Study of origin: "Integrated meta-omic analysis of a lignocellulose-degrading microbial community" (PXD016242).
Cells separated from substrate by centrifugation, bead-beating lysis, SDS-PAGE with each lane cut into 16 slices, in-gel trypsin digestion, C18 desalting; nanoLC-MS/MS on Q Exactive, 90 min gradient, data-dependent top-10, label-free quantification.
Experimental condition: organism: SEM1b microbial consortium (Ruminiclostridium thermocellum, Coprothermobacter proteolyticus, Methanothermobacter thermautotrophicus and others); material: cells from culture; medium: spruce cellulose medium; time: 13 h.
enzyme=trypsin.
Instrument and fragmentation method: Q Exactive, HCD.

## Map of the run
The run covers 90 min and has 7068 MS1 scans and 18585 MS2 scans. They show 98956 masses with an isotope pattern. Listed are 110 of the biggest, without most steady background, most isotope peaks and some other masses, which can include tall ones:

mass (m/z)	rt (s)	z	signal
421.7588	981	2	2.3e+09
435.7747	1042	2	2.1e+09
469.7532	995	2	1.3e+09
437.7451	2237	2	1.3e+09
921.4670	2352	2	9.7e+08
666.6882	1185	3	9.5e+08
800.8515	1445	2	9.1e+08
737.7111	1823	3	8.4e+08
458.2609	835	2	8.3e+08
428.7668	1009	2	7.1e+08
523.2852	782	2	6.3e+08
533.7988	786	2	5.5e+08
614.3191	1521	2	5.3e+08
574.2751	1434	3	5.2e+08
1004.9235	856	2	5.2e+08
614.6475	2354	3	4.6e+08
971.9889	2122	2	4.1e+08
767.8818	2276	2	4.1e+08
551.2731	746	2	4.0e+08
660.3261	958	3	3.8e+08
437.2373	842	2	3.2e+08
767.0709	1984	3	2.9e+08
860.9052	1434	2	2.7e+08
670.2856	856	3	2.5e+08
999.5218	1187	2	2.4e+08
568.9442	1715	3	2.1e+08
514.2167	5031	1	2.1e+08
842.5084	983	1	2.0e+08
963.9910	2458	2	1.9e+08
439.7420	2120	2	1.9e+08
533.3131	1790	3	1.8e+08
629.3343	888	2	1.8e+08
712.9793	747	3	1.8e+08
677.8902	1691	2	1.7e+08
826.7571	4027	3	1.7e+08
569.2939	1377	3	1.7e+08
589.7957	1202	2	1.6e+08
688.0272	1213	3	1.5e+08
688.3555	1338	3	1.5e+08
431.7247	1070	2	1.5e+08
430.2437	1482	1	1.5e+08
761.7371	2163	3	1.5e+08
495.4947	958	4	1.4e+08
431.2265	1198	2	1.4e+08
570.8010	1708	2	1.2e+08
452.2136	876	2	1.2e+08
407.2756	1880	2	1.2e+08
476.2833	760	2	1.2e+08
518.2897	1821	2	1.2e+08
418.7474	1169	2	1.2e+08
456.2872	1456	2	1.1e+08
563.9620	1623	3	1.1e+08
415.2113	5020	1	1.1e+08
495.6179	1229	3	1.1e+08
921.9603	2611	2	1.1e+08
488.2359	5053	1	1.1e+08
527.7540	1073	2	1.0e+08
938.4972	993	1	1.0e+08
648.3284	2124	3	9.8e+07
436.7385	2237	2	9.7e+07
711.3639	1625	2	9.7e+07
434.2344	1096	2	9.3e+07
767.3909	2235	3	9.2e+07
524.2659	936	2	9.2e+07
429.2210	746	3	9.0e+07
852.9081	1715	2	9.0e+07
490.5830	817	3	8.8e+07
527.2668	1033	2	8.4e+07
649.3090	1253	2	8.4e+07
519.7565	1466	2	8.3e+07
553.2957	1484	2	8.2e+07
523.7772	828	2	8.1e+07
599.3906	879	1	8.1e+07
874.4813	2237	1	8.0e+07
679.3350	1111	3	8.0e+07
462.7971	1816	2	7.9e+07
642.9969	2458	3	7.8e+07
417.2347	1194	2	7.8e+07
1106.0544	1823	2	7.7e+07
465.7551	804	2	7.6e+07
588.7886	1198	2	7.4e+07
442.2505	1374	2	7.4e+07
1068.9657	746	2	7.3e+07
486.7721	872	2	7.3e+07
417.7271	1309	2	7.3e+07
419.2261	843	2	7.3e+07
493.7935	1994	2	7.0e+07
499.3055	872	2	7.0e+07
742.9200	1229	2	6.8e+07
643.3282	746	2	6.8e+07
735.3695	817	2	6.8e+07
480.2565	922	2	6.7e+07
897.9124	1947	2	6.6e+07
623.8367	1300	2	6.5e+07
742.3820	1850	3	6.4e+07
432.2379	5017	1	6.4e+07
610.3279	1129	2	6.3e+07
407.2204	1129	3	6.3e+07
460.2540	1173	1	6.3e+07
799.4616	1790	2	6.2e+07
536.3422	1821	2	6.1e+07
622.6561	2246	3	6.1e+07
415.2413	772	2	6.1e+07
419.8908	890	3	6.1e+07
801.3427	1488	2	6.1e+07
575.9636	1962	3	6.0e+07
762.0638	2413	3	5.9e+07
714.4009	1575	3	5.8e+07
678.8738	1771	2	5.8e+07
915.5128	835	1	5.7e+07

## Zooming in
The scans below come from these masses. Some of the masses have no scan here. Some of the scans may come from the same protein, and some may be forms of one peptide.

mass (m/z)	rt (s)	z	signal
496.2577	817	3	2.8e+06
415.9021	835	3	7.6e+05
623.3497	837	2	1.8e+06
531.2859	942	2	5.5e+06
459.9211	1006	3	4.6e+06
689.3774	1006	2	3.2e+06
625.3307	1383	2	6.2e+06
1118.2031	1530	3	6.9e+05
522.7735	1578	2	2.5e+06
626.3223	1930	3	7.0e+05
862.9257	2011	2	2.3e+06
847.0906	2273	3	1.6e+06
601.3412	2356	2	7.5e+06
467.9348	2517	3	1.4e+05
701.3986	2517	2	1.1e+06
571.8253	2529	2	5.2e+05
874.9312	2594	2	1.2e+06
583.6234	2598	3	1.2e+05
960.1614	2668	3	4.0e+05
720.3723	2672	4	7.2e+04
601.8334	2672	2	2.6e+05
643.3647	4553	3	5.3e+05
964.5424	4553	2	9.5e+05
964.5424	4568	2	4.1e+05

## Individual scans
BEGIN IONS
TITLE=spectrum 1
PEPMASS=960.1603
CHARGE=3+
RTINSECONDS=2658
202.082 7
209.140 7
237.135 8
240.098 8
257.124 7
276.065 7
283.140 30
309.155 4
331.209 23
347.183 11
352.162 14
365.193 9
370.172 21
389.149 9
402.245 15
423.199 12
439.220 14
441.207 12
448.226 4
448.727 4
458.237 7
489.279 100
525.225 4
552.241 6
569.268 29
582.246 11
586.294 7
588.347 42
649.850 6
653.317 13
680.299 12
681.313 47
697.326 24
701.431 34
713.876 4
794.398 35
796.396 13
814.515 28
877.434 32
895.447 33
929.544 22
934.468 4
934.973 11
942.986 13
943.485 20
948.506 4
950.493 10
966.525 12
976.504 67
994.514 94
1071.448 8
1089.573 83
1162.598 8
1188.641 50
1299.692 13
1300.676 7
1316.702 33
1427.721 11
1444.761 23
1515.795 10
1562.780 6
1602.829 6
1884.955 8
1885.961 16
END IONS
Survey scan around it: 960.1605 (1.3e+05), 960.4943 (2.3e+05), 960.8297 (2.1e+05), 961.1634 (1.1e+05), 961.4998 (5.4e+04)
Proposed sequence: HVQC[Carbamidomethyl]GVITVPANSAQQVC[Carbamidomethyl]DLLVSAGVR, 99%
Marked peaks: y5 = 489.279 | b9 = 994.514 | y10 = 1089.573 | b9-H2O = 976.504 | y11 = 1188.641 | b6 = 681.313 | y6 = 588.347 | b7 = 794.398 | y7 = 701.431 | y12 = 1316.702 | b8 = 895.447 | b8-H2O = 877.434 | int(PAN) = 283.140 | int(PANSAQ) = 569.268 | y8 = 814.515 | y3 = 331.209 | y13 = 1444.761 | y9 = 929.544 | int(PANS) = 370.172 | y18++ M+1 = 943.485 | y18 M+1 = 1885.961 | y4 = 402.245 | b8-H2O++ = 439.220 | a6 = 653.317 | y18++ = 942.986 | int(PANSA) = 441.207 | a9 = 966.525 | b3-H2O = 347.183 | y13-NH3 = 1427.721 | b5 = 582.246 | y14 = 1515.795 | int(C[Carbamidomethyl]DL) = 389.149 | b3 = 365.193 | y18 = 1884.955 | b2 = 237.135 | b11 = 1162.598 | a2 = 209.140 | int(NS) = 202.082 | int(QQ) = 257.124 | int(C[Carbamidomethyl]D) = 276.065 | y15 = 1602.829 | y12-H2O++ = 649.850 | b15 = 1562.780 | y18-NH3++ = 934.468 | b8++ M+1 = 448.727 | y13-H2O++ = 713.876 | b4 = 525.225 | b8++ = 448.226

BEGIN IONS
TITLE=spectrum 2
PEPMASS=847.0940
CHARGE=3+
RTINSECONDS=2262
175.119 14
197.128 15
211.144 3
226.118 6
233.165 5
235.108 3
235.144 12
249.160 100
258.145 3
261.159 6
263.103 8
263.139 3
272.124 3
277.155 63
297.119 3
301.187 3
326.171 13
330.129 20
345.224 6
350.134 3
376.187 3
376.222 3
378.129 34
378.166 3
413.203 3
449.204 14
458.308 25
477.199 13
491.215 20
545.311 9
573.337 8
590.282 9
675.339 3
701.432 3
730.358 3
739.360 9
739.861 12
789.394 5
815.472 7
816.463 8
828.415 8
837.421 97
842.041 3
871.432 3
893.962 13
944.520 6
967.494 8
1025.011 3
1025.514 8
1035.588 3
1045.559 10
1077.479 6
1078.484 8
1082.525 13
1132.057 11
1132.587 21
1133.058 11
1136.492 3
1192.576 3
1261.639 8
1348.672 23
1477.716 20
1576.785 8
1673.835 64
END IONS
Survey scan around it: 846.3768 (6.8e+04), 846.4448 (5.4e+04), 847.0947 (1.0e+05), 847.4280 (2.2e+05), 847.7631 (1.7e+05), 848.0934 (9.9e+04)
Proposed sequence: IYVDDFLPVESESTENKDLAVR, 99%
Marked peaks: a2 = 249.160 | y15++ = 837.421 | y15 = 1673.835 | b2 = 277.155 | int(DDF) = 378.129 | y4 = 458.308 | y12 = 1348.672 | y10 = 1132.587 | y13 = 1477.716 | int(DDFL) = 491.215 | int(VDD) = 330.129 | int(PV) = 197.128 | y1 = 175.119 | y19++ = 1082.525 | int(PVE) = 326.171 | int(VDDF) = 477.199 | y16++ = 893.962 | y13++ M+1 = 739.861 | int(YV-CO) = 235.144 | y20++ = 1132.057 | y9 = 1045.559 | y13++ = 739.360 | int(DF) = 263.103 | y14 = 1576.785 | y11 = 1261.639 | y5 = 573.337 | y18++ M+1 = 1025.514 | y17++ = 967.494 | y15-H2O++ = 828.415 | y7 = 815.472 | int(FL) = 261.159 | y8 = 944.520 | y3 = 345.224 | int(FL-CO) = 233.165 | y18++ = 1025.011 | int(DF-CO) = 235.108 | y6 = 701.432 | int(YVD) = 378.166 | int(LP) = 211.144 | y13-H2O++ = 730.358 | b3 = 376.222 | int(YV) = 263.139 | int(PVES) = 413.203 | int(DFL) = 376.187

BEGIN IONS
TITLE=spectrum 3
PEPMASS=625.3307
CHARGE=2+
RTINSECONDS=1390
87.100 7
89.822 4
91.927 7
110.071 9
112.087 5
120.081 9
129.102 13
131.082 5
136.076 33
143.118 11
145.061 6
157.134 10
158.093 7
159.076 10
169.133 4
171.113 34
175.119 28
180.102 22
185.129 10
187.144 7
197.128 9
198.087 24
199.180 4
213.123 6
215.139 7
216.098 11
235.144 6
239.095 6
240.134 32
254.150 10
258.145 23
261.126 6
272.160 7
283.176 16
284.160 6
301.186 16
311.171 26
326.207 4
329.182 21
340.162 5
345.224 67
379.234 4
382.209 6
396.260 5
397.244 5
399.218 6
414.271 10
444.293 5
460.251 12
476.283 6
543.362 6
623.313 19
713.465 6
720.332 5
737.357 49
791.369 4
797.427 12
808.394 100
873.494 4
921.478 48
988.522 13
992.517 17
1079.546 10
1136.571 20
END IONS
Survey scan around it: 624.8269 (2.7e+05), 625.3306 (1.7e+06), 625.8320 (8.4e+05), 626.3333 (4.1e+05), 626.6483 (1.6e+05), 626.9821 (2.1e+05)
Proposed sequence: LGSALANYDGLR, 99%
Marked peaks: y7 = 808.394 | y3 = 345.224 | y6 = 737.357 | y8 = 921.478 | b2 = 171.113 | imm(Y) = 136.076 | b3-H2O = 240.134 | y1 = 175.119 | b4-H2O = 311.171 | int(GSA-H2O) = 198.087 | b3 = 258.145 | b4 = 329.182 | y11 = 1136.571 | y5 = 623.313 | y9 = 992.517 | a4 = 301.186 | y4 = 460.251 | a2 = 143.118 | int(GSA) = 216.098 | int(AL-CO) = 157.134 | int(AL) = 185.129 | int(SAL-H2O) = 254.150 | int(SA) = 159.076 | y10 = 1079.546 | int(SAL) = 272.160 | y1-NH3 = 158.093 | int(GS) = 145.061 | y6-NH3 = 720.332 | imm(R-NH3) = 112.087 | int(SA-CO) = 131.082 | y7-NH3 = 791.369

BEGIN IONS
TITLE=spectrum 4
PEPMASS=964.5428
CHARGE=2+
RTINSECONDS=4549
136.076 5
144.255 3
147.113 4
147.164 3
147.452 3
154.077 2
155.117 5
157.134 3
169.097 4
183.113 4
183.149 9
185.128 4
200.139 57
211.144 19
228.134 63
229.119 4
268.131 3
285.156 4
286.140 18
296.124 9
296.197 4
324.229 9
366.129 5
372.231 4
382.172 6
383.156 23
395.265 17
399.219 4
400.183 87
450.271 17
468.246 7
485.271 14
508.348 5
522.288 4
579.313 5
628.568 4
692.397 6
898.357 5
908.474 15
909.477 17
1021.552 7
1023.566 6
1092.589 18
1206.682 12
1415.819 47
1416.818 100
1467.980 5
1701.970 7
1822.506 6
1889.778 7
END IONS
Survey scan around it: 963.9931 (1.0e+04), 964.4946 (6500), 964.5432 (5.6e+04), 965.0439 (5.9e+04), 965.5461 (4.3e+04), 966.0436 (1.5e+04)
Proposed sequence: NLGDIPILALSELEGFVK, 99%
Marked peaks: b4 = 400.183 | b2 = 228.134 | a2 = 200.139 | y13 = 1415.819 | b4-NH3 = 383.156 | int(IP) = 211.144 | y10 = 1092.589 | int(LGD) = 286.140 | int(PILA) = 395.265 | y4 = 450.271 | y8 = 908.474 | int(IPI) = 324.229 | int(IP-CO) = 183.149 | y9 = 1021.552 | y6 = 692.397 | b4-H2O = 382.172 | y5 = 579.313 | int(PILAL) = 508.348 | int(LA) = 185.128 | y1 = 147.113 | int(DI) = 229.119 | b3 = 285.156 | b3-NH3 = 268.131 | int(LA-CO) = 157.134

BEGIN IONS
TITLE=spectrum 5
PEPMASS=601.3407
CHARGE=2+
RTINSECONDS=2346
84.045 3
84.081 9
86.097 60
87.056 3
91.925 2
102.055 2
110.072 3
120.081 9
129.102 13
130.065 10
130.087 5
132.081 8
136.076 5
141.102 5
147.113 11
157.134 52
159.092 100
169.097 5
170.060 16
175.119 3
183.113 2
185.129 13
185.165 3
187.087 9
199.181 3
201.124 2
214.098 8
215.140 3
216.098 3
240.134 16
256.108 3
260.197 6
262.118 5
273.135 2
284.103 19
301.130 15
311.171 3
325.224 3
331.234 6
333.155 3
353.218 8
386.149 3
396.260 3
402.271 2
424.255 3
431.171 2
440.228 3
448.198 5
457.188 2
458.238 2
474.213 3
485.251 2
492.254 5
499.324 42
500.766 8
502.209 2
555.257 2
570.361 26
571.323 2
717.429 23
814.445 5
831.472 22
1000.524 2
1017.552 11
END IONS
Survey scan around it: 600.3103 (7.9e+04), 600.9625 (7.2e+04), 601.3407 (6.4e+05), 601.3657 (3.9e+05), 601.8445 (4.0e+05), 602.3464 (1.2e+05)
Proposed sequence: AIWNFAPAALK, 99%
Marked peaks: imm(W) = 159.092 | imm(L/I) = 86.097 | a2 = 157.134 | y5 = 499.324 | y6 = 570.361 | y7 = 717.429 | y8 = 831.472 | int(APA) = 240.134 | int(WN) = 301.130 | b2 = 185.129 | y1-H2O = 129.102 | y9 = 1017.552 | y1 = 147.113 | imm(F) = 120.081 | imm(K-NH3) = 84.081 | int(PAAL) = 353.218 | y9-NH3++ = 500.766 | y2 = 260.197 | y3 = 331.234 | int(AP-CO) = 141.102 | int(NF) = 262.118 | y8-NH3 = 814.445 | int(AP) = 169.097 | y1-NH3 = 130.087 | int(WNF) = 448.198 | int(NFA) = 333.155 | int(APAA) = 311.171 | imm(N) = 87.056 | b4 = 485.251 | y4 = 402.271 | y9-NH3 = 1000.524 | int(WN-CO) = 273.135

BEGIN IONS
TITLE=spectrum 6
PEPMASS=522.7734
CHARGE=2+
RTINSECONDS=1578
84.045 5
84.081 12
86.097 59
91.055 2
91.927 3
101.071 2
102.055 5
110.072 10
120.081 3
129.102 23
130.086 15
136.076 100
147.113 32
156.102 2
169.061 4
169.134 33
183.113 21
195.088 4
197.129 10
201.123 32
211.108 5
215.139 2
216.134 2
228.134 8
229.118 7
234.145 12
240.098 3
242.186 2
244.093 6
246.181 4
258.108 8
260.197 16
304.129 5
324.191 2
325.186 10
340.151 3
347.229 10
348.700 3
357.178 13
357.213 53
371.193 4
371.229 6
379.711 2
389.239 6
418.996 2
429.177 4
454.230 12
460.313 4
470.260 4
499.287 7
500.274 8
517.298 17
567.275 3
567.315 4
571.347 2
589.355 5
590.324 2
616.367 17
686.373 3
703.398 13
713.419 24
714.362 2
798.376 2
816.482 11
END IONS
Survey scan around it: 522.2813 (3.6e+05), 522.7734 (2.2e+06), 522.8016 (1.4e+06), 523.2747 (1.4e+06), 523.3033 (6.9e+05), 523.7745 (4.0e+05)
Proposed sequence: [Gln->pyro-Glu]-QGYPVQELK, 99%
Marked peaks: imm(Y) = 136.076 | imm(L/I) = 86.097 | y6++ = 357.213 | int(PV-CO) = 169.134 | y1 = 147.113 | y6 = 713.419 | y1-H2O = 129.102 | y4 = 517.298 | y5 = 616.367 | y2 = 260.197 | y1-NH3 = 130.086 | int(VQE) = 357.178 | imm(K-NH3) = 84.081 | int(PVQE) = 454.230 | int(PV) = 197.129 | int(PVQ) = 325.186 | int(QE) = 258.108 | int(VQ) = 228.134 | y4-NH3 = 500.274 | y4-H2O = 499.287 | y3-H2O = 371.229 | y3 = 389.239 | a3 = 304.129 | a1 = 84.045 | imm(E) = 102.055 | b2 = 169.061 | b4 = 429.177 | int(VQEL) = 470.260 | int(QEL) = 371.193 | int(PVQEL) = 567.315 | int(QE-H2O) = 240.098 | y6-NH3++ = 348.700 | imm(Q) = 101.071 | y2-H2O = 242.186

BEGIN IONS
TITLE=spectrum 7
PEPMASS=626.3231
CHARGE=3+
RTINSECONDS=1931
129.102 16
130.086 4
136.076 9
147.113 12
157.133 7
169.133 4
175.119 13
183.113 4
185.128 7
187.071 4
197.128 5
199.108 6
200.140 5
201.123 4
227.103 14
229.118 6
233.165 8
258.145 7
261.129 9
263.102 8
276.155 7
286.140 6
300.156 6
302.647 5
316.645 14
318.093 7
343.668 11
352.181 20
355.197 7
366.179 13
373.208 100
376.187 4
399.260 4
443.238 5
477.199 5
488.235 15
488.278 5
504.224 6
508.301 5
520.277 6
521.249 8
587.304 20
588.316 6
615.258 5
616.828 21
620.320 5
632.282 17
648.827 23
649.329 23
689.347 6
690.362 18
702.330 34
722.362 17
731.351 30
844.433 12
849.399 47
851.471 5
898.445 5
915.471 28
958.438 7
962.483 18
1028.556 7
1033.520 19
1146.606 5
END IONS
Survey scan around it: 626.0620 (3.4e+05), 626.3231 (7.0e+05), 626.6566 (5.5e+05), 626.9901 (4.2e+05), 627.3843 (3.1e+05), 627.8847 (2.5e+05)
Proposed sequence: KNNM[Oxidation]QVLALFDVDPEK, 99%
Marked peaks: y3 = 373.208 | y7 = 849.399 | y6 = 702.330 | b6 = 731.351 | b8 = 915.471 | y5 = 587.304 | y9 = 1033.520 | y8 = 962.483 | b5 = 632.282 | y1-H2O = 129.102 | y4 = 488.235 | int(PE) = 227.103 | b5++ = 316.645 | b6++ = 366.179 | y1 = 147.113 | b7 = 844.433 | int(FD) = 263.102 | y3-H2O = 355.197 | y2-H2O = 258.145 | int(LA) = 185.128 | y2 = 276.155 | int(LA-CO) = 157.133 | b9 = 1028.556 | b10++ = 588.316 | b4 = 504.224 | int(PE-CO) = 199.108 | b8-NH3 = 898.445 | int(FDVD) = 477.199 | precursor-H2O+++ = 620.320 | b8-CH4SO = 851.471 | b5-NH3 = 615.258 | y10 = 1146.606 | y1-NH3 = 130.086 | int(LFD) = 376.187

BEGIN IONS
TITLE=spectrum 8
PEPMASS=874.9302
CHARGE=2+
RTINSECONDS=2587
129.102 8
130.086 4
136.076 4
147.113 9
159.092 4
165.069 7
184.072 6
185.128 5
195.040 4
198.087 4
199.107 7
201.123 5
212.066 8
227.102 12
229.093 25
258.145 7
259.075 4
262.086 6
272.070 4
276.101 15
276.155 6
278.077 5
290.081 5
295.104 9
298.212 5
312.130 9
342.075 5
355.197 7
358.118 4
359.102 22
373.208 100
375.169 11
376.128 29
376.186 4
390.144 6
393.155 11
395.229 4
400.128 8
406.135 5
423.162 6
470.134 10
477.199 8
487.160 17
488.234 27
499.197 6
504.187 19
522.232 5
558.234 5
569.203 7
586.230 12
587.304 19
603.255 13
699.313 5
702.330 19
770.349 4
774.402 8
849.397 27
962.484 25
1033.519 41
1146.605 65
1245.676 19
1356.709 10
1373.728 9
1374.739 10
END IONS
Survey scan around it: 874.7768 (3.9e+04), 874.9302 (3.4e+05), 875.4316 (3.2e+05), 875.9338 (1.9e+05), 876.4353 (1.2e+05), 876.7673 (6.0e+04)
Relative to scan 7, the neutral mass is about 128.10 Da lighter. The peaks in common include scan 7's y3, y4, y5, y6, y7, y8, y9 and y10. Shifted by that mass: scan 7's b4 to 376.128 (b3 here), b5 to 504.187 (b4 here), b6 to 603.255 (b5 here).
Proposed sequence: NNM[Oxidation]QVLALFDVDPEK, 99%
Marked peaks: y3 = 373.208 | y10 = 1146.605 | y9 = 1033.519 | b3 = 376.128 | y7 = 849.397 | y4 = 488.234 | y8 = 962.484 | b2 = 229.093 | b3-NH3 = 359.102 | y11 = 1245.676 | y5 = 587.304 | y6 = 702.330 | b4 = 504.187 | b4-NH3 = 487.160 | int(M[Oxidation]Q) = 276.101 | b5 = 603.255 | b5-NH3 = 586.230 | int(PE) = 227.102 | int(M[Oxidation]QV) = 375.169 | y12 M+1 = 1374.739 | y12-NH3 = 1356.709 | y1 = 147.113 | b3-CH4SO = 312.130 | y12 = 1373.728 | b2-NH3 = 212.066 | int(FDVD) = 477.199 | y1-H2O = 129.102 | y3-H2O = 355.197 | y2-H2O = 258.145 | int(PE-CO) = 199.107 | y2 = 276.155 | int(NM[Oxidation]) = 262.086 | int(NM[Oxidation]Q) = 390.144 | int(LAL) = 298.212 | int(LA) = 185.128 | b6-NH3 = 699.313 | int(LFD) = 376.186 | b3-H2O = 358.118 | y1-NH3 = 130.086 | b7-NH3 = 770.349

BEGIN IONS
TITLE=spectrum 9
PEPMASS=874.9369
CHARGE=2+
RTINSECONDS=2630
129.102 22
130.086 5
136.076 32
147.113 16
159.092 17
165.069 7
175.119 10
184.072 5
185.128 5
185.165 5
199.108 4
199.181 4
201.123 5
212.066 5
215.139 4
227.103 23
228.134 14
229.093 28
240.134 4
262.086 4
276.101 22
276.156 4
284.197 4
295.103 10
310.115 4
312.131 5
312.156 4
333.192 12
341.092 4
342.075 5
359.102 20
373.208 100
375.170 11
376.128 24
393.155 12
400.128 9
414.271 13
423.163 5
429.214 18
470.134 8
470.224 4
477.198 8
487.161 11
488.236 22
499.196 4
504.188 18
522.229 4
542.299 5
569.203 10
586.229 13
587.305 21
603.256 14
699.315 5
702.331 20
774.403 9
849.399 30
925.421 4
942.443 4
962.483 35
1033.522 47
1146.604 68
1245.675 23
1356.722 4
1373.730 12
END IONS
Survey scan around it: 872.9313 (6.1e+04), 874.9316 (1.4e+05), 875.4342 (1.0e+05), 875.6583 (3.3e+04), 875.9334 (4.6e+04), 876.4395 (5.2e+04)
The same precursor as scan 8. Shared peaks include scan 8's y5, y6, y7, y8, y9, y10, y11 and y12.
Proposed sequence: NNM[Oxidation]QVLALFDVDPEK, 90%
Marked peaks: y3 = 373.208 | y10 = 1146.604 | y9 = 1033.522 | y8 = 962.483 | y7 = 849.399 | b2 = 229.093 | b3 = 376.128 | int(PE) = 227.103 | y11 = 1245.675 | y1-H2O = 129.102 | int(M[Oxidation]Q) = 276.101 | y4 = 488.236 | y5 = 587.305 | b3-NH3 = 359.102 | y6 = 702.331 | b4 = 504.188 | y1 = 147.113 | int(QV) = 228.134 | b5 = 603.256 | b5-NH3 = 586.229 | y12 = 1373.730 | b4-NH3 = 487.161 | int(M[Oxidation]QV) = 375.170 | int(FDVD) = 477.198 | int(LA) = 185.128 | b2-NH3 = 212.066 | b3-CH4SO = 312.131 | b6-NH3 = 699.315 | y1-NH3 = 130.086 | y2 = 276.156 | int(PE-CO) = 199.108 | int(VLA) = 284.197 | y4-H2O = 470.224 | int(VDP) = 312.156 | int(NM[Oxidation]) = 262.086

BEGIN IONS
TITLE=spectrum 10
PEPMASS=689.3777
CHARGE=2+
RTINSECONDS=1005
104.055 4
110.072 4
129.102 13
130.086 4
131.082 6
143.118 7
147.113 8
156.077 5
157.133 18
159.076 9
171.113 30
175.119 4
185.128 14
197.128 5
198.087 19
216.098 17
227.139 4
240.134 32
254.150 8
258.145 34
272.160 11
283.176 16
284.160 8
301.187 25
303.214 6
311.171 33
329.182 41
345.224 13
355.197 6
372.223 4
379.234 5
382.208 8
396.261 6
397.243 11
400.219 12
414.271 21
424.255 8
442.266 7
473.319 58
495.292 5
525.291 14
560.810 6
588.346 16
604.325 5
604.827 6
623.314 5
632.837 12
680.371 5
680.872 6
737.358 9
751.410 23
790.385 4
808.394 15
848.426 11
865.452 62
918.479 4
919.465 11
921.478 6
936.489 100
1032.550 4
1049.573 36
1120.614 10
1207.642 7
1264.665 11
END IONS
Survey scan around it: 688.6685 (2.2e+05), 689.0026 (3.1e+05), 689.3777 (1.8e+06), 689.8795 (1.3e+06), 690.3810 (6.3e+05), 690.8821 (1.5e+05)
Compared with scan 3, this peptide measures about 128.09 Da heavier. Recurring here: scan 3's b2, b3 and b4. Shifted by that mass: that scan's y1 to 303.214 (y2 here), y3 to 473.319 (y4 here), y4 to 588.346 (y5 here), y5 to 751.410 (y6 here), y6 to 865.452 (y7 here).
Proposed sequence: LGSALANYDGLRK, 99%
Marked peaks: y8 = 936.489 | y7 = 865.452 | y4 = 473.319 | b4 = 329.182 | y9 = 1049.573 | b3 = 258.145 | b4-H2O = 311.171 | b3-H2O = 240.134 | b2 = 171.113 | a4 = 301.187 | y6 = 751.410 | a5 = 414.271 | int(GSA-H2O) = 198.087 | int(AL-CO) = 157.133 | int(GSA) = 216.098 | y5 = 588.346 | int(AL) = 185.128 | y9++ = 525.291 | y1-H2O = 129.102 | y12++ = 632.837 | y8-NH3 = 919.465 | int(SAL) = 272.160 | y7-NH3 = 848.426 | y12 = 1264.665 | y10 = 1120.614 | int(SA) = 159.076 | int(SAL-H2O) = 254.150 | b5-H2O = 424.255 | y1 = 147.113 | b5 = 442.266 | a2 = 143.118 | y11 = 1207.642 | y2 = 303.214 | precursor-H2O++ M+1 = 680.872 | y10++ = 560.810 | int(SA-CO) = 131.082 | y11++ M+1 = 604.827 | y11++ = 604.325 | precursor-H2O++ = 680.371 | b6-H2O = 495.292 | y8-H2O = 918.479 | y9-NH3 = 1032.550 | y1-NH3 = 130.086

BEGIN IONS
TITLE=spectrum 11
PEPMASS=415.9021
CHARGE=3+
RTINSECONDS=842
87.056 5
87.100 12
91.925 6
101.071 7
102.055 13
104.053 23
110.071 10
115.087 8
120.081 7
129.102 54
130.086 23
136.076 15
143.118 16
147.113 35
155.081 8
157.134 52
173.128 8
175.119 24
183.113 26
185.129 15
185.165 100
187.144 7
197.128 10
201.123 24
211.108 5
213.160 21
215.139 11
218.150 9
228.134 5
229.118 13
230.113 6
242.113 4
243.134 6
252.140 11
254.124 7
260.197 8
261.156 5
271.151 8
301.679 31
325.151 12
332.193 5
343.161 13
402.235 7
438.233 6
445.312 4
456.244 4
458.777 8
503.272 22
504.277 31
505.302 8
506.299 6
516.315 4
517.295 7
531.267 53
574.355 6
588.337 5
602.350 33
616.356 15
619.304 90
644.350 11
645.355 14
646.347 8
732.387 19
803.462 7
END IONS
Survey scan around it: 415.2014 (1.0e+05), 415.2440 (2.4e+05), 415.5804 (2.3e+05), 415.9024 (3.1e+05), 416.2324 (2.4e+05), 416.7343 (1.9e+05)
Proposed sequence: NRPYIPGSTIK, 99%
Marked peaks: y1-H2O = 129.102 | b4 = 531.267 | y1 = 147.113 | y6 = 602.350 | y6++ = 301.679 | y1-NH3 = 130.086 | a4 = 503.272 | imm(Y) = 136.076 | a5 = 616.356 | int(PGST) = 343.161 | b5 = 644.350 | y2 = 260.197 | y5 = 505.302 | b2 = 271.151 | b2-NH3 = 254.124 | a1 = 87.056 | int(PGS) = 242.113 | int(PGSTI) = 456.244

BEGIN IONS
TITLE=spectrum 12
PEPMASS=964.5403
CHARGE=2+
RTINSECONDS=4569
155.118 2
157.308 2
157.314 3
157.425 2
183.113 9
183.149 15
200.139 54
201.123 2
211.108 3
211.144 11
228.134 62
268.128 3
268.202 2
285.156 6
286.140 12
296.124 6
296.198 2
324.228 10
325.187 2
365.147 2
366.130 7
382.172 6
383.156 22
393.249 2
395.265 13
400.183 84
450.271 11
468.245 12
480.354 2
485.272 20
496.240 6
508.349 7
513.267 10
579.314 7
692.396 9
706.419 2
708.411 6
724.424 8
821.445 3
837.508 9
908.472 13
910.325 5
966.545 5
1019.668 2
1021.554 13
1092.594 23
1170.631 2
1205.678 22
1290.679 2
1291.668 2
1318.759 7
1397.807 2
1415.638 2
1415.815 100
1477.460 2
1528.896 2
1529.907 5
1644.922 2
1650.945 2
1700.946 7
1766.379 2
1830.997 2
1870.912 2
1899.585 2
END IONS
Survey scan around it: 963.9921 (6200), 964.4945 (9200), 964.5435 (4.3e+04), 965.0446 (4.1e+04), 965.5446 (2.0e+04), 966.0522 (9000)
The same precursor as scan 4 and at about the same time. Shared peaks include scan 4's b4, y4, y5, y6, y8, y9, y10 and y13.
Proposed sequence: NLGDIPILALSELEGFVK, 99%
Marked peaks: y13 = 1415.815 | b4 = 400.183 | b2 = 228.134 | a2 = 200.139 | y10 = 1092.594 | y11 = 1205.678 | b4-NH3 = 383.156 | a5 = 485.272 | int(IP-CO) = 183.149 | y8 = 908.472 | y9 = 1021.554 | int(PILA) = 395.265 | int(LGD) = 286.140 | int(IP) = 211.144 | y4 = 450.271 | b5 = 513.267 | int(IPI) = 324.228 | y6 = 692.396 | int(LS-H2O) = 183.113 | int(PILAL) = 508.349 | y16 = 1700.946 | y12 = 1318.759 | y5 = 579.314 | b4-H2O = 382.172 | b3 = 285.156 | y13++ = 708.411 | b5-NH3 = 496.240 | b2-NH3 = 211.108 | b3-NH3 = 268.128 | y7 = 821.445 | int(LS) = 201.123 | y13-H2O = 1397.807 | y14 = 1528.896 | y3 = 393.249

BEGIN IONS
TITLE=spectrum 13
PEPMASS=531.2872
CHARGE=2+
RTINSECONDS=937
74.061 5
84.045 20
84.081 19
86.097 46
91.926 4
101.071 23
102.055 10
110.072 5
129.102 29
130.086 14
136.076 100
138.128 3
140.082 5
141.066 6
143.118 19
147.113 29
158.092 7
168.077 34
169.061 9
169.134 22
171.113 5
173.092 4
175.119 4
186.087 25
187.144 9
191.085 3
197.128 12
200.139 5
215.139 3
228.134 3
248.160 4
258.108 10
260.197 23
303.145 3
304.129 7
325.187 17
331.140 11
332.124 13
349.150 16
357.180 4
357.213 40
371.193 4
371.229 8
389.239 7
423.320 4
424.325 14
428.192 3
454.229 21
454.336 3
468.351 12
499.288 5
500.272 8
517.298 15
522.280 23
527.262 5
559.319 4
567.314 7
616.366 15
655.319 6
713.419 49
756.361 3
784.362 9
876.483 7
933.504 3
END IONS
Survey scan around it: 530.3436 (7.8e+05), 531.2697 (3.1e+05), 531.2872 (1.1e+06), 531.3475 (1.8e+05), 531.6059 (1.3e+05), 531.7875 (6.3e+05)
Compared with scan 6, the neutral mass is about 17.03 Da heavier. Recurring here: that scan's y1, y2, y3, y4, y5, y6 and y6++. Moved by the same mass: scan 6's b2 to 186.087.
Proposed sequence: QGYPVQELK, 99%
Marked peaks: imm(Y) = 136.076 | y6 = 713.419 | imm(L/I) = 86.097 | y6++ = 357.213 | b2-H2O = 168.077 | y1-H2O = 129.102 | y1 = 147.113 | b2 = 186.087 | precursor-H2O++ = 522.280 | y2 = 260.197 | a1 = 101.071 | int(PV-CO) = 169.134 | int(PVQE) = 454.229 | imm(E-H2O) = 84.045 | imm(K-NH3) = 84.081 | int(PVQ) = 325.187 | b3 = 349.150 | y5 = 616.366 | y4 = 517.298 | y1-NH3 = 130.086 | b3-NH3 = 332.124 | int(PV) = 197.128 | b3-H2O = 331.140 | imm(E) = 102.055 | int(QE) = 258.108 | b7-H2O = 784.362 | b2-NH3 = 169.061 | y4-NH3 = 500.272 | y3-H2O = 371.229 | a2 = 158.092 | y7 = 876.483 | int(PVQEL) = 567.314 | y3 = 389.239 | b6-H2O = 655.319 | y4-H2O = 499.288 | b5-H2O = 527.262 | int(VQ-CO) = 200.139 | int(QEL) = 371.193 | int(VQ) = 228.134 | y8 = 933.504 | b4-H2O = 428.192

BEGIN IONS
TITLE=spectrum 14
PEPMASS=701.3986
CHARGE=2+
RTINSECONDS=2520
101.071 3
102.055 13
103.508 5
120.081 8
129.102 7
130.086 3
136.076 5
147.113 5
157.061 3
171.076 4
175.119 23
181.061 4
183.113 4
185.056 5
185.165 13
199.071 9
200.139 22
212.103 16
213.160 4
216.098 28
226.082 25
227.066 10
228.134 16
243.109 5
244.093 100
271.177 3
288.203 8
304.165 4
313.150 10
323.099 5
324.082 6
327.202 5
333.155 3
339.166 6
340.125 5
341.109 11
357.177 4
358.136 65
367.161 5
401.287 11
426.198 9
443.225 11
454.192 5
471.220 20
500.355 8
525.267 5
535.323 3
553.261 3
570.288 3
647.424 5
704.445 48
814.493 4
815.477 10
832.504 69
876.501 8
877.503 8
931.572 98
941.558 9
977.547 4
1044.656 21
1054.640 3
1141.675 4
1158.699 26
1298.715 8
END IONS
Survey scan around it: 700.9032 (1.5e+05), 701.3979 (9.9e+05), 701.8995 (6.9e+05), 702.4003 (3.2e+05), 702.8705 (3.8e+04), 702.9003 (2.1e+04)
Proposed sequence: NENIVQGFVLLR, 99%
Marked peaks: b2 = 244.093 | y8 = 931.572 | y7 = 832.504 | b3 = 358.136 | y6 = 704.445 | a2 = 216.098 | y10 = 1158.699 | b2-H2O = 226.082 | y1 = 175.119 | int(NI-CO) = 200.139 | y9 = 1044.656 | b4 = 471.220 | int(NI) = 228.134 | imm(E) = 102.055 | int(IV-CO) = 185.165 | a4 = 443.225 | y3 = 401.287 | b3-NH3 = 341.109 | y7-NH3 = 815.477 | b2-NH3 = 227.066 | imm(F) = 120.081 | y2 = 288.203 | y4 = 500.355 | int(ENI-H2O) = 339.166 | b3-H2O = 340.125 | int(NIV) = 327.202 | b4-NH3 = 454.192 | y5 = 647.424 | y10-NH3 = 1141.675 | int(ENI) = 357.177 | int(IV) = 213.160 | int(GFV) = 304.165 | y2-NH3 = 271.177 | int(QGF) = 333.155 | b5-NH3 = 553.261 | b5 = 570.288 | imm(Q) = 101.071

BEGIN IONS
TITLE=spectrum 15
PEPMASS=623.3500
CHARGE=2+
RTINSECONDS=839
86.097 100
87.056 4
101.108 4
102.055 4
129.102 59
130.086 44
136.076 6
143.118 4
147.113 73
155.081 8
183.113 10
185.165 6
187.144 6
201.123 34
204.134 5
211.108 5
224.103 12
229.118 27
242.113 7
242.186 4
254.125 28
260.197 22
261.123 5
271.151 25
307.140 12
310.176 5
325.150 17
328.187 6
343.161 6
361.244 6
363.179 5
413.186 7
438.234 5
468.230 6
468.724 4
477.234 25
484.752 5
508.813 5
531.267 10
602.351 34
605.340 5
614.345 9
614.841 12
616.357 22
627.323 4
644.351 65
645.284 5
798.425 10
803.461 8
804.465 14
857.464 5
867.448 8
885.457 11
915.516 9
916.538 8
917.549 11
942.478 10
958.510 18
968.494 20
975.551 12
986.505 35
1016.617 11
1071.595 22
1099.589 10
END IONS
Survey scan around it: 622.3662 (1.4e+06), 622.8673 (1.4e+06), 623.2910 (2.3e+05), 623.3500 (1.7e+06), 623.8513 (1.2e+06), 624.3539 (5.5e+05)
Same neutral mass as scan 11, at another charge and at about the same time. Recurring here: that scan's b2, b4, b5, y1, y2 and y6.
Proposed sequence: NRPYIPGSTIK, 99%
Marked peaks: imm(L/I) = 86.097 | y1 = 147.113 | b5 = 644.351 | y1-H2O = 129.102 | y1-NH3 = 130.086 | b9 = 986.505 | y6 = 602.351 | b2-NH3 = 254.125 | b2 = 271.151 | a5 = 616.357 | a10 = 1071.595 | y2 = 260.197 | b9-H2O = 968.494 | a9 = 958.510 | int(PGS-H2O) = 224.103 | precursor-NH3++ = 614.841 | y9 = 975.551 | b8 = 885.457 | b10 = 1099.589 | b7 = 798.425 | b4 = 531.267 | precursor-H2O++ = 614.345 | b8-H2O = 867.448 | int(PG) = 155.081 | int(PGS) = 242.113 | y3 = 361.244 | imm(Y) = 136.076 | int(PGST) = 343.161 | int(PY) = 261.123 | b9-H2O++ = 484.752 | a8 = 857.464 | y2-H2O = 242.186 | imm(K) = 101.108 | a1 = 87.056 | b5-NH3 = 627.323

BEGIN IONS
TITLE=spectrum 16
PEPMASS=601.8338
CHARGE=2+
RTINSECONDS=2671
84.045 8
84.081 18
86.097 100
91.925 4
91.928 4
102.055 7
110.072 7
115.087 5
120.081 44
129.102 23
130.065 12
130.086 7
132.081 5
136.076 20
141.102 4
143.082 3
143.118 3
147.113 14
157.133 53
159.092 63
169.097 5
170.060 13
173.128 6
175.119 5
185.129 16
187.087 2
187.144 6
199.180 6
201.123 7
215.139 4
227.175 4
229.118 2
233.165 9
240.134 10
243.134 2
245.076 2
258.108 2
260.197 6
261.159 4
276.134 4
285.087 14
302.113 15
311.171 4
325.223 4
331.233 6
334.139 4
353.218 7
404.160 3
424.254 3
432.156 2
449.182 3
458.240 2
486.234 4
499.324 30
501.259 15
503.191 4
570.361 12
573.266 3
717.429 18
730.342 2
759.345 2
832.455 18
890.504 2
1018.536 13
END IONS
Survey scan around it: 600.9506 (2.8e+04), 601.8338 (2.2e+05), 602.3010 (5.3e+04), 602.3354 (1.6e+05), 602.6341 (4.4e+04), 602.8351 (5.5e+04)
Relative to scan 5, this peptide measures about 0.99 Da heavier. Shared peaks include that scan's b2, y1, y2, y3, y5, y6 and y7. Shifted by that mass: scan 5's b4 to 486.234, y8 to 832.455, y9 to 1018.536.
Proposed sequence: AIWN[Deamidated]FAPAALK, 99%
Marked peaks: imm(L/I) = 86.097 | imm(W) = 159.092 | a2 = 157.133 | imm(F) = 120.081 | y5 = 499.324 | y1-H2O = 129.102 | imm(K-NH3) = 84.081 | y8 = 832.455 | y7 = 717.429 | b2 = 185.129 | y9-NH3++ = 501.259 | int(WN[Deamidated]) = 302.113 | y1 = 147.113 | y9 = 1018.536 | y6 = 570.361 | int(APA) = 240.134 | y1-NH3 = 130.086 | int(PAAL) = 353.218 | y3 = 331.233 | y2 = 260.197 | int(AP) = 169.097 | int(AA-CO) = 115.087 | int(N[Deamidated]FA) = 334.139 | b4 = 486.234 | int(AP-CO) = 141.102 | int(APAA) = 311.171 | int(WN[Deamidated]F) = 449.182 | int(AA) = 143.082 | a4 = 458.240

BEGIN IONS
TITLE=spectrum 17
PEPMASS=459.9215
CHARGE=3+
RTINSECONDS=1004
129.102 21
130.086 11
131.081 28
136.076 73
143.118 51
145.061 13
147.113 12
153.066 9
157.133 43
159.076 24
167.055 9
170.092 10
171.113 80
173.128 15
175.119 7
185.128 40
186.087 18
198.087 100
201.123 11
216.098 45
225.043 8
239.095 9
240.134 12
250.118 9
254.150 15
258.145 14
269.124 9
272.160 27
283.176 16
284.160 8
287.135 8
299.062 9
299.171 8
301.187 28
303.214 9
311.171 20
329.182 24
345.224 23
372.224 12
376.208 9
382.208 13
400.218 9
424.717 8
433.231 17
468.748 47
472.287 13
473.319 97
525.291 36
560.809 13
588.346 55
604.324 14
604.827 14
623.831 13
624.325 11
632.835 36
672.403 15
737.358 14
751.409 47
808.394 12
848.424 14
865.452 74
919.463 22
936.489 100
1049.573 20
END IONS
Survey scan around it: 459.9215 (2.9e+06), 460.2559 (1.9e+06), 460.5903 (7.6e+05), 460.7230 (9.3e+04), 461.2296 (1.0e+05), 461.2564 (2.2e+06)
Same neutral mass as scan 10, in a different charge state and at about the same time. Shared peaks include scan 10's y6, y7, y8, y9, y9++, y10++, y11++ and y12++.
Proposed sequence: LGSALANYDGLRK, 99%
Marked peaks: y8 = 936.489 | int(GSA-H2O) = 198.087 | y4 = 473.319 | b2 = 171.113 | y7 = 865.452 | imm(Y) = 136.076 | y5 = 588.346 | a2 = 143.118 | y8++ = 468.748 | y6 = 751.409 | int(GSA) = 216.098 | int(AL-CO) = 157.133 | int(AL) = 185.128 | y9++ = 525.291 | y12++ = 632.835 | int(SA-CO) = 131.081 | a4 = 301.187 | int(SAL) = 272.160 | int(SA) = 159.076 | b4 = 329.182 | y8-NH3 = 919.463 | y1-H2O = 129.102 | y9 = 1049.573 | b4-H2O = 311.171 | int(AN) = 186.087 | y7++ = 433.231 | int(SAL-H2O) = 254.150 | y7-NH3 = 848.424 | y11++ M+1 = 604.827 | b3 = 258.145 | y11++ = 604.324 | y12-H2O++ = 623.831 | y10++ = 560.809 | int(GS) = 145.061 | y1 = 147.113 | b3-H2O = 240.134 | y12-NH3++ = 624.325 | y1-NH3 = 130.086 | y6++ = 376.208 | y2 = 303.214 | int(LAN) = 299.171 | y7-NH3++ = 424.717

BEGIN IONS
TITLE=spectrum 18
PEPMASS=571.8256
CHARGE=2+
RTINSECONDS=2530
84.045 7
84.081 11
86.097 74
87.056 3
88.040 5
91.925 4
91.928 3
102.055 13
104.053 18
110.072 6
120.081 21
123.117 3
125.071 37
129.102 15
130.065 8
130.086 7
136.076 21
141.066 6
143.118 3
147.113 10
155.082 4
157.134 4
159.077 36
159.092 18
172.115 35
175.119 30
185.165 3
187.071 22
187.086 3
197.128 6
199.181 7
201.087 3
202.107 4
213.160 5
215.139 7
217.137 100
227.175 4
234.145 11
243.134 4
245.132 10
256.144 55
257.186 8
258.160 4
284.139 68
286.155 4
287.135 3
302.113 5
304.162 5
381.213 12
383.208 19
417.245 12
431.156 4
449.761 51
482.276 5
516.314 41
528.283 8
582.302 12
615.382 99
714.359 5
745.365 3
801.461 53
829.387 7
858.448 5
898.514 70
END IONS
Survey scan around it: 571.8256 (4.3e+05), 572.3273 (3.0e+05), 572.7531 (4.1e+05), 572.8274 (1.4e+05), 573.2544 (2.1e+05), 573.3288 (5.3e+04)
Proposed sequence: MIPWVVLER, 99%
Marked peaks: a2 = 217.137 | y5 = 615.382 | imm(L/I) = 86.097 | y7 = 898.514 | int(PW) = 284.139 | int(PW-CO) = 256.144 | y6 = 801.461 | y7++ = 449.761 | y4 = 516.314 | y1 = 175.119 | int(PWV) = 383.208 | imm(M) = 104.053 | imm(W) = 159.092 | imm(E) = 102.055 | y3 = 417.245 | b2 = 245.132 | imm(E-H2O) = 84.045 | int(LE-CO) = 215.139 | y2 = 304.162 | int(PWVV) = 482.276 | int(VL) = 213.160 | int(LE) = 243.134 | y2-H2O = 286.155 | int(VL-CO) = 185.165 | y2-NH3 = 287.135

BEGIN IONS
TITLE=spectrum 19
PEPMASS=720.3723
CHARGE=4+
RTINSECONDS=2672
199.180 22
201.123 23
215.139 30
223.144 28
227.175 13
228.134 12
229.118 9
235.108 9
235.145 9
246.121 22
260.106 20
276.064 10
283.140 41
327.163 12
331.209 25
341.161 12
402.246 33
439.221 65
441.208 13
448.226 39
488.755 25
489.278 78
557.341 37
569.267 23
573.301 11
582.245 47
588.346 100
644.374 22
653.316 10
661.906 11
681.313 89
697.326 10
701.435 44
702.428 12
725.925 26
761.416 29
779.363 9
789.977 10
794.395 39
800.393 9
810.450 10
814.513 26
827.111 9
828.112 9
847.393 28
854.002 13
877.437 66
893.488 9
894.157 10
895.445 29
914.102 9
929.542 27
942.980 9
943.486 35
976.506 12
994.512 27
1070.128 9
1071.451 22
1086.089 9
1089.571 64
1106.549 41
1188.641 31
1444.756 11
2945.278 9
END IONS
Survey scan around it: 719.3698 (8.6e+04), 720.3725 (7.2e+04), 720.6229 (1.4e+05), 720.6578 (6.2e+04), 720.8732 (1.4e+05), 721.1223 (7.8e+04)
Same neutral mass as scan 1, in a different charge state and at about the same time. The peaks in common include scan 1's y6, y7, y8, y9, y10, y11, y13 and y18++.
Proposed sequence: HVQC[Carbamidomethyl]GVITVPANSAQQVC[Carbamidomethyl]DLLVSAGVR, 99%
Marked peaks: y6 = 588.346 | b6 = 681.313 | y5 = 489.278 | b8-H2O = 877.437 | b8-H2O++ = 439.221 | y10 = 1089.571 | b5 = 582.245 | y7 = 701.435 | int(PAN) = 283.140 | b8++ = 448.226 | b7 = 794.395 | y4 = 402.246 | y11 = 1188.641 | int(IT) = 215.139 | b8 = 895.445 | y9 = 929.542 | b9 = 994.512 | y8 = 814.513 | b9-H2O++ = 488.755 | y3 = 331.209 | int(PANSAQ) = 569.267 | int(TV) = 201.123 | int(LL-CO) = 199.180 | int(VC[Carbamidomethyl]) = 260.106 | int(LL) = 227.175 | int(PANSA) = 441.208 | b6++ = 341.161 | b9-H2O = 976.506 | int(VQ) = 228.134 | y13 = 1444.756 | int(C[Carbamidomethyl]D) = 276.064 | a6 = 653.316 | int(DL) = 229.118 | y18++ = 942.980

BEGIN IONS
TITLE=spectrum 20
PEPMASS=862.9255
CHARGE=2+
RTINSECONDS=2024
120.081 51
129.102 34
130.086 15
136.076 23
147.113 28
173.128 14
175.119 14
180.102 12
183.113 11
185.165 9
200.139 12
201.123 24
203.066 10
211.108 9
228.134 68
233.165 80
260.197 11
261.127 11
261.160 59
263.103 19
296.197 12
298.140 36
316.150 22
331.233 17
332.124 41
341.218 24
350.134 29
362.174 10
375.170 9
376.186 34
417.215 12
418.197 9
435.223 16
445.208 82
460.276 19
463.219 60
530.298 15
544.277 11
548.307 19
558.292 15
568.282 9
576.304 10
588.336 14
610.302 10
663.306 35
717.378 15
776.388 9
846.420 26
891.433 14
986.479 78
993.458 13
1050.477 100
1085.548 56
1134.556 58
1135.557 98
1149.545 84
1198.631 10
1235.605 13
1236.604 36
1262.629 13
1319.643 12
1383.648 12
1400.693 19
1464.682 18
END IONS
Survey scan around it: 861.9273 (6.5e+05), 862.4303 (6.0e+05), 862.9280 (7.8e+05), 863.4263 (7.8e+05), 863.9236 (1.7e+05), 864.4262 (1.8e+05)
Proposed sequence: INLM[Oxidation]TPFNISSGQER picked at isotope +2, 50%; alternatively INLM[Oxidation]TPFN[Deamidated]ISSGQER picked at isotope +1, 35%
The 1 Da shift has two readings: isotope or deamidation.
Marked peaks for the first candidate: y10 M+1 = 1135.557 | b2 = 228.134 | y10 = 1134.556 | imm(F) = 120.081 | y11 M+1 = 1236.604 | y6 = 663.306 | b3 = 341.218 | y1 = 175.119 | y11 = 1235.605 | a2 = 200.139 | b2-NH3 = 211.108 | y7 = 776.388

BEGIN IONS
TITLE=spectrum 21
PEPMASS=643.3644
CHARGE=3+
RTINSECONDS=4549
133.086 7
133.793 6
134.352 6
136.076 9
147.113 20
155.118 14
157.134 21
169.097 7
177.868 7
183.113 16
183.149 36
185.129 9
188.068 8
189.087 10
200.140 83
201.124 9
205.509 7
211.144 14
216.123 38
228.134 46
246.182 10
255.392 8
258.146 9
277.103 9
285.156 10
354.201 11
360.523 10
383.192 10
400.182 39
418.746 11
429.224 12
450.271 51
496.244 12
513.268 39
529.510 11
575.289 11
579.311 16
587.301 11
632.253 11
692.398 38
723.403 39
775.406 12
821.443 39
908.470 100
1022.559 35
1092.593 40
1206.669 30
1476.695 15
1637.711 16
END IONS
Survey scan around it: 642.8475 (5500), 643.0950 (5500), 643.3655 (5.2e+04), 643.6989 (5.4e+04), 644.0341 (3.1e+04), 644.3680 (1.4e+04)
The same neutral mass as scan 4, in a different charge state and at about the same time. Shared peaks include scan 4's b3, b4, y1, y4, y5, y6, y8 and y10.
Proposed sequence: NLGDIPILALSELEGFVK, 99%
Marked peaks: y8 = 908.470 | a2 = 200.140 | y4 = 450.271 | b2 = 228.134 | y10 = 1092.593 | b4 = 400.182 | b7 = 723.403 | y7 = 821.443 | b5 = 513.268 | y6 = 692.398 | int(IP-CO) = 183.149 | int(LA-CO) = 157.134 | y1 = 147.113 | int(LS-H2O) = 183.113 | y5 = 579.311 | int(IP) = 211.144 | b5-NH3 = 496.244 | b3 = 285.156 | y2 = 246.182 | int(GDIP) = 383.192 | int(LA) = 185.129 | int(LS) = 201.124

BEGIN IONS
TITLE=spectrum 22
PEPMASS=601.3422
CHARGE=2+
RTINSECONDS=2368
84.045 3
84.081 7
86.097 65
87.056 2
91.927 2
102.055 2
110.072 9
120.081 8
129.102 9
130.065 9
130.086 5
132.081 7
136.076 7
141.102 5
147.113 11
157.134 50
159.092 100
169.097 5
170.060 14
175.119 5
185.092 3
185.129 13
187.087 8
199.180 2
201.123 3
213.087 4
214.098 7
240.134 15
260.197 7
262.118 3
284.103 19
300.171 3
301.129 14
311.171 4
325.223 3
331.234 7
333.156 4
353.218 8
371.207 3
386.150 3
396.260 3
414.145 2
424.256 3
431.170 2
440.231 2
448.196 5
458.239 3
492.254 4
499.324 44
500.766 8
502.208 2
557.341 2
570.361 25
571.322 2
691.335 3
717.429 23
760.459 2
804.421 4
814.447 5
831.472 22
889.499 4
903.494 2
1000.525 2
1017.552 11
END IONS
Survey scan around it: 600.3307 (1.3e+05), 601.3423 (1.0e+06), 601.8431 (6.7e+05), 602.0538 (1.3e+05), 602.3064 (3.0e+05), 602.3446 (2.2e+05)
Same precursor as scan 5 and at about the same time. Recurring here: scan 5's y1, y2, y3, y5, y6, y7, y8 and y9.
Proposed sequence: AIWNFAPAALK, 99%
Marked peaks: imm(W) = 159.092 | imm(L/I) = 86.097 | a2 = 157.134 | y5 = 499.324 | y6 = 570.361 | y7 = 717.429 | y8 = 831.472 | int(APA) = 240.134 | int(WN) = 301.129 | b2 = 185.129 | y9 = 1017.552 | y1 = 147.113 | y1-H2O = 129.102 | int(PAAL) = 353.218 | y9-NH3++ = 500.766 | imm(F) = 120.081 | imm(K-NH3) = 84.081 | y2 = 260.197 | y3 = 331.234 | y1-NH3 = 130.086 | int(WNF) = 448.196 | int(AP) = 169.097 | int(AP-CO) = 141.102 | y8-NH3 = 814.447 | int(APAA) = 311.171 | int(NFA) = 333.156 | int(NF) = 262.118 | b3 = 371.207 | int(IW) = 300.171 | imm(N) = 87.056 | y9-NH3 = 1000.525

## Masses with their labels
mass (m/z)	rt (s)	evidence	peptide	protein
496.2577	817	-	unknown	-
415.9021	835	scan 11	NRPYIPGSTIK	CRISPR type III-associated protein domain-containing protein (A3DH32)
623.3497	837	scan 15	NRPYIPGSTIK	CRISPR type III-associated protein domain-containing protein (A3DH32)
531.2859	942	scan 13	QGYPVQELK	rex
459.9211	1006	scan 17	LGSALANYDGLRK	rex
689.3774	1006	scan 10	LGSALANYDGLRK	rex
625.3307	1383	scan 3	LGSALANYDGLR	rex
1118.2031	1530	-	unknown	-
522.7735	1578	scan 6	[Gln->pyro-Glu]-QGYPVQELK	rex
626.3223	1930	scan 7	KNNM[Oxidation]QVLALFDVDPEK	rex
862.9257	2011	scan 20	INLM[Oxidation]TPFNISSGQER picked at isotope +2 (uncertain)	CRISPR type III-associated protein domain-containing protein (A3DH32)
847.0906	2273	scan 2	IYVDDFLPVESESTENKDLAVR	CRISPR type III-associated protein domain-containing protein (A3DH32)
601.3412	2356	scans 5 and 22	AIWNFAPAALK	rex
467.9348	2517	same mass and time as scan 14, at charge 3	NENIVQGFVLLR	rex
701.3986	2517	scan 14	NENIVQGFVLLR	rex
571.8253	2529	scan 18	MIPWVVLER	rex
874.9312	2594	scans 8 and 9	NNM[Oxidation]QVLALFDVDPEK	rex
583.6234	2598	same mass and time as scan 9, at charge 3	NNM[Oxidation]QVLALFDVDPEK	rex
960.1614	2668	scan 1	HVQC[Carbamidomethyl]GVITVPANSAQQVC[Carbamidomethyl]DLLVSAGVR	rex
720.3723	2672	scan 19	HVQC[Carbamidomethyl]GVITVPANSAQQVC[Carbamidomethyl]DLLVSAGVR	rex
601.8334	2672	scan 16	AIWN[Deamidated]FAPAALK	rex
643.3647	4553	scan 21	NLGDIPILALSELEGFVK	rex
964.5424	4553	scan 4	NLGDIPILALSELEGFVK	rex
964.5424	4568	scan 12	NLGDIPILALSELEGFVK	rex

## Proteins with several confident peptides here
- Scans 1, 3, 4, 5, 6, 7, 8, 9, 10, 12, 13, 14, 16, 17, 18, 19, 21 and 22: 10 peptides of Redox-sensing transcriptional repressor Rex (rex, B5Y7X4, Coprothermobacter proteolyticus). These scans cover residues 1-9, 58-66, 89-116, 120-137, 140-177 and 186-197 of its 204 residues.
- Scans 2, 11, 15 and 20: 3 peptides of CRISPR type III-associated protein domain-containing protein (Cthe_2054, A3DH32, Acetivibrio thermocellus). These scans cover residues 10-24, 37-47 and 85-106 of its 181 residues.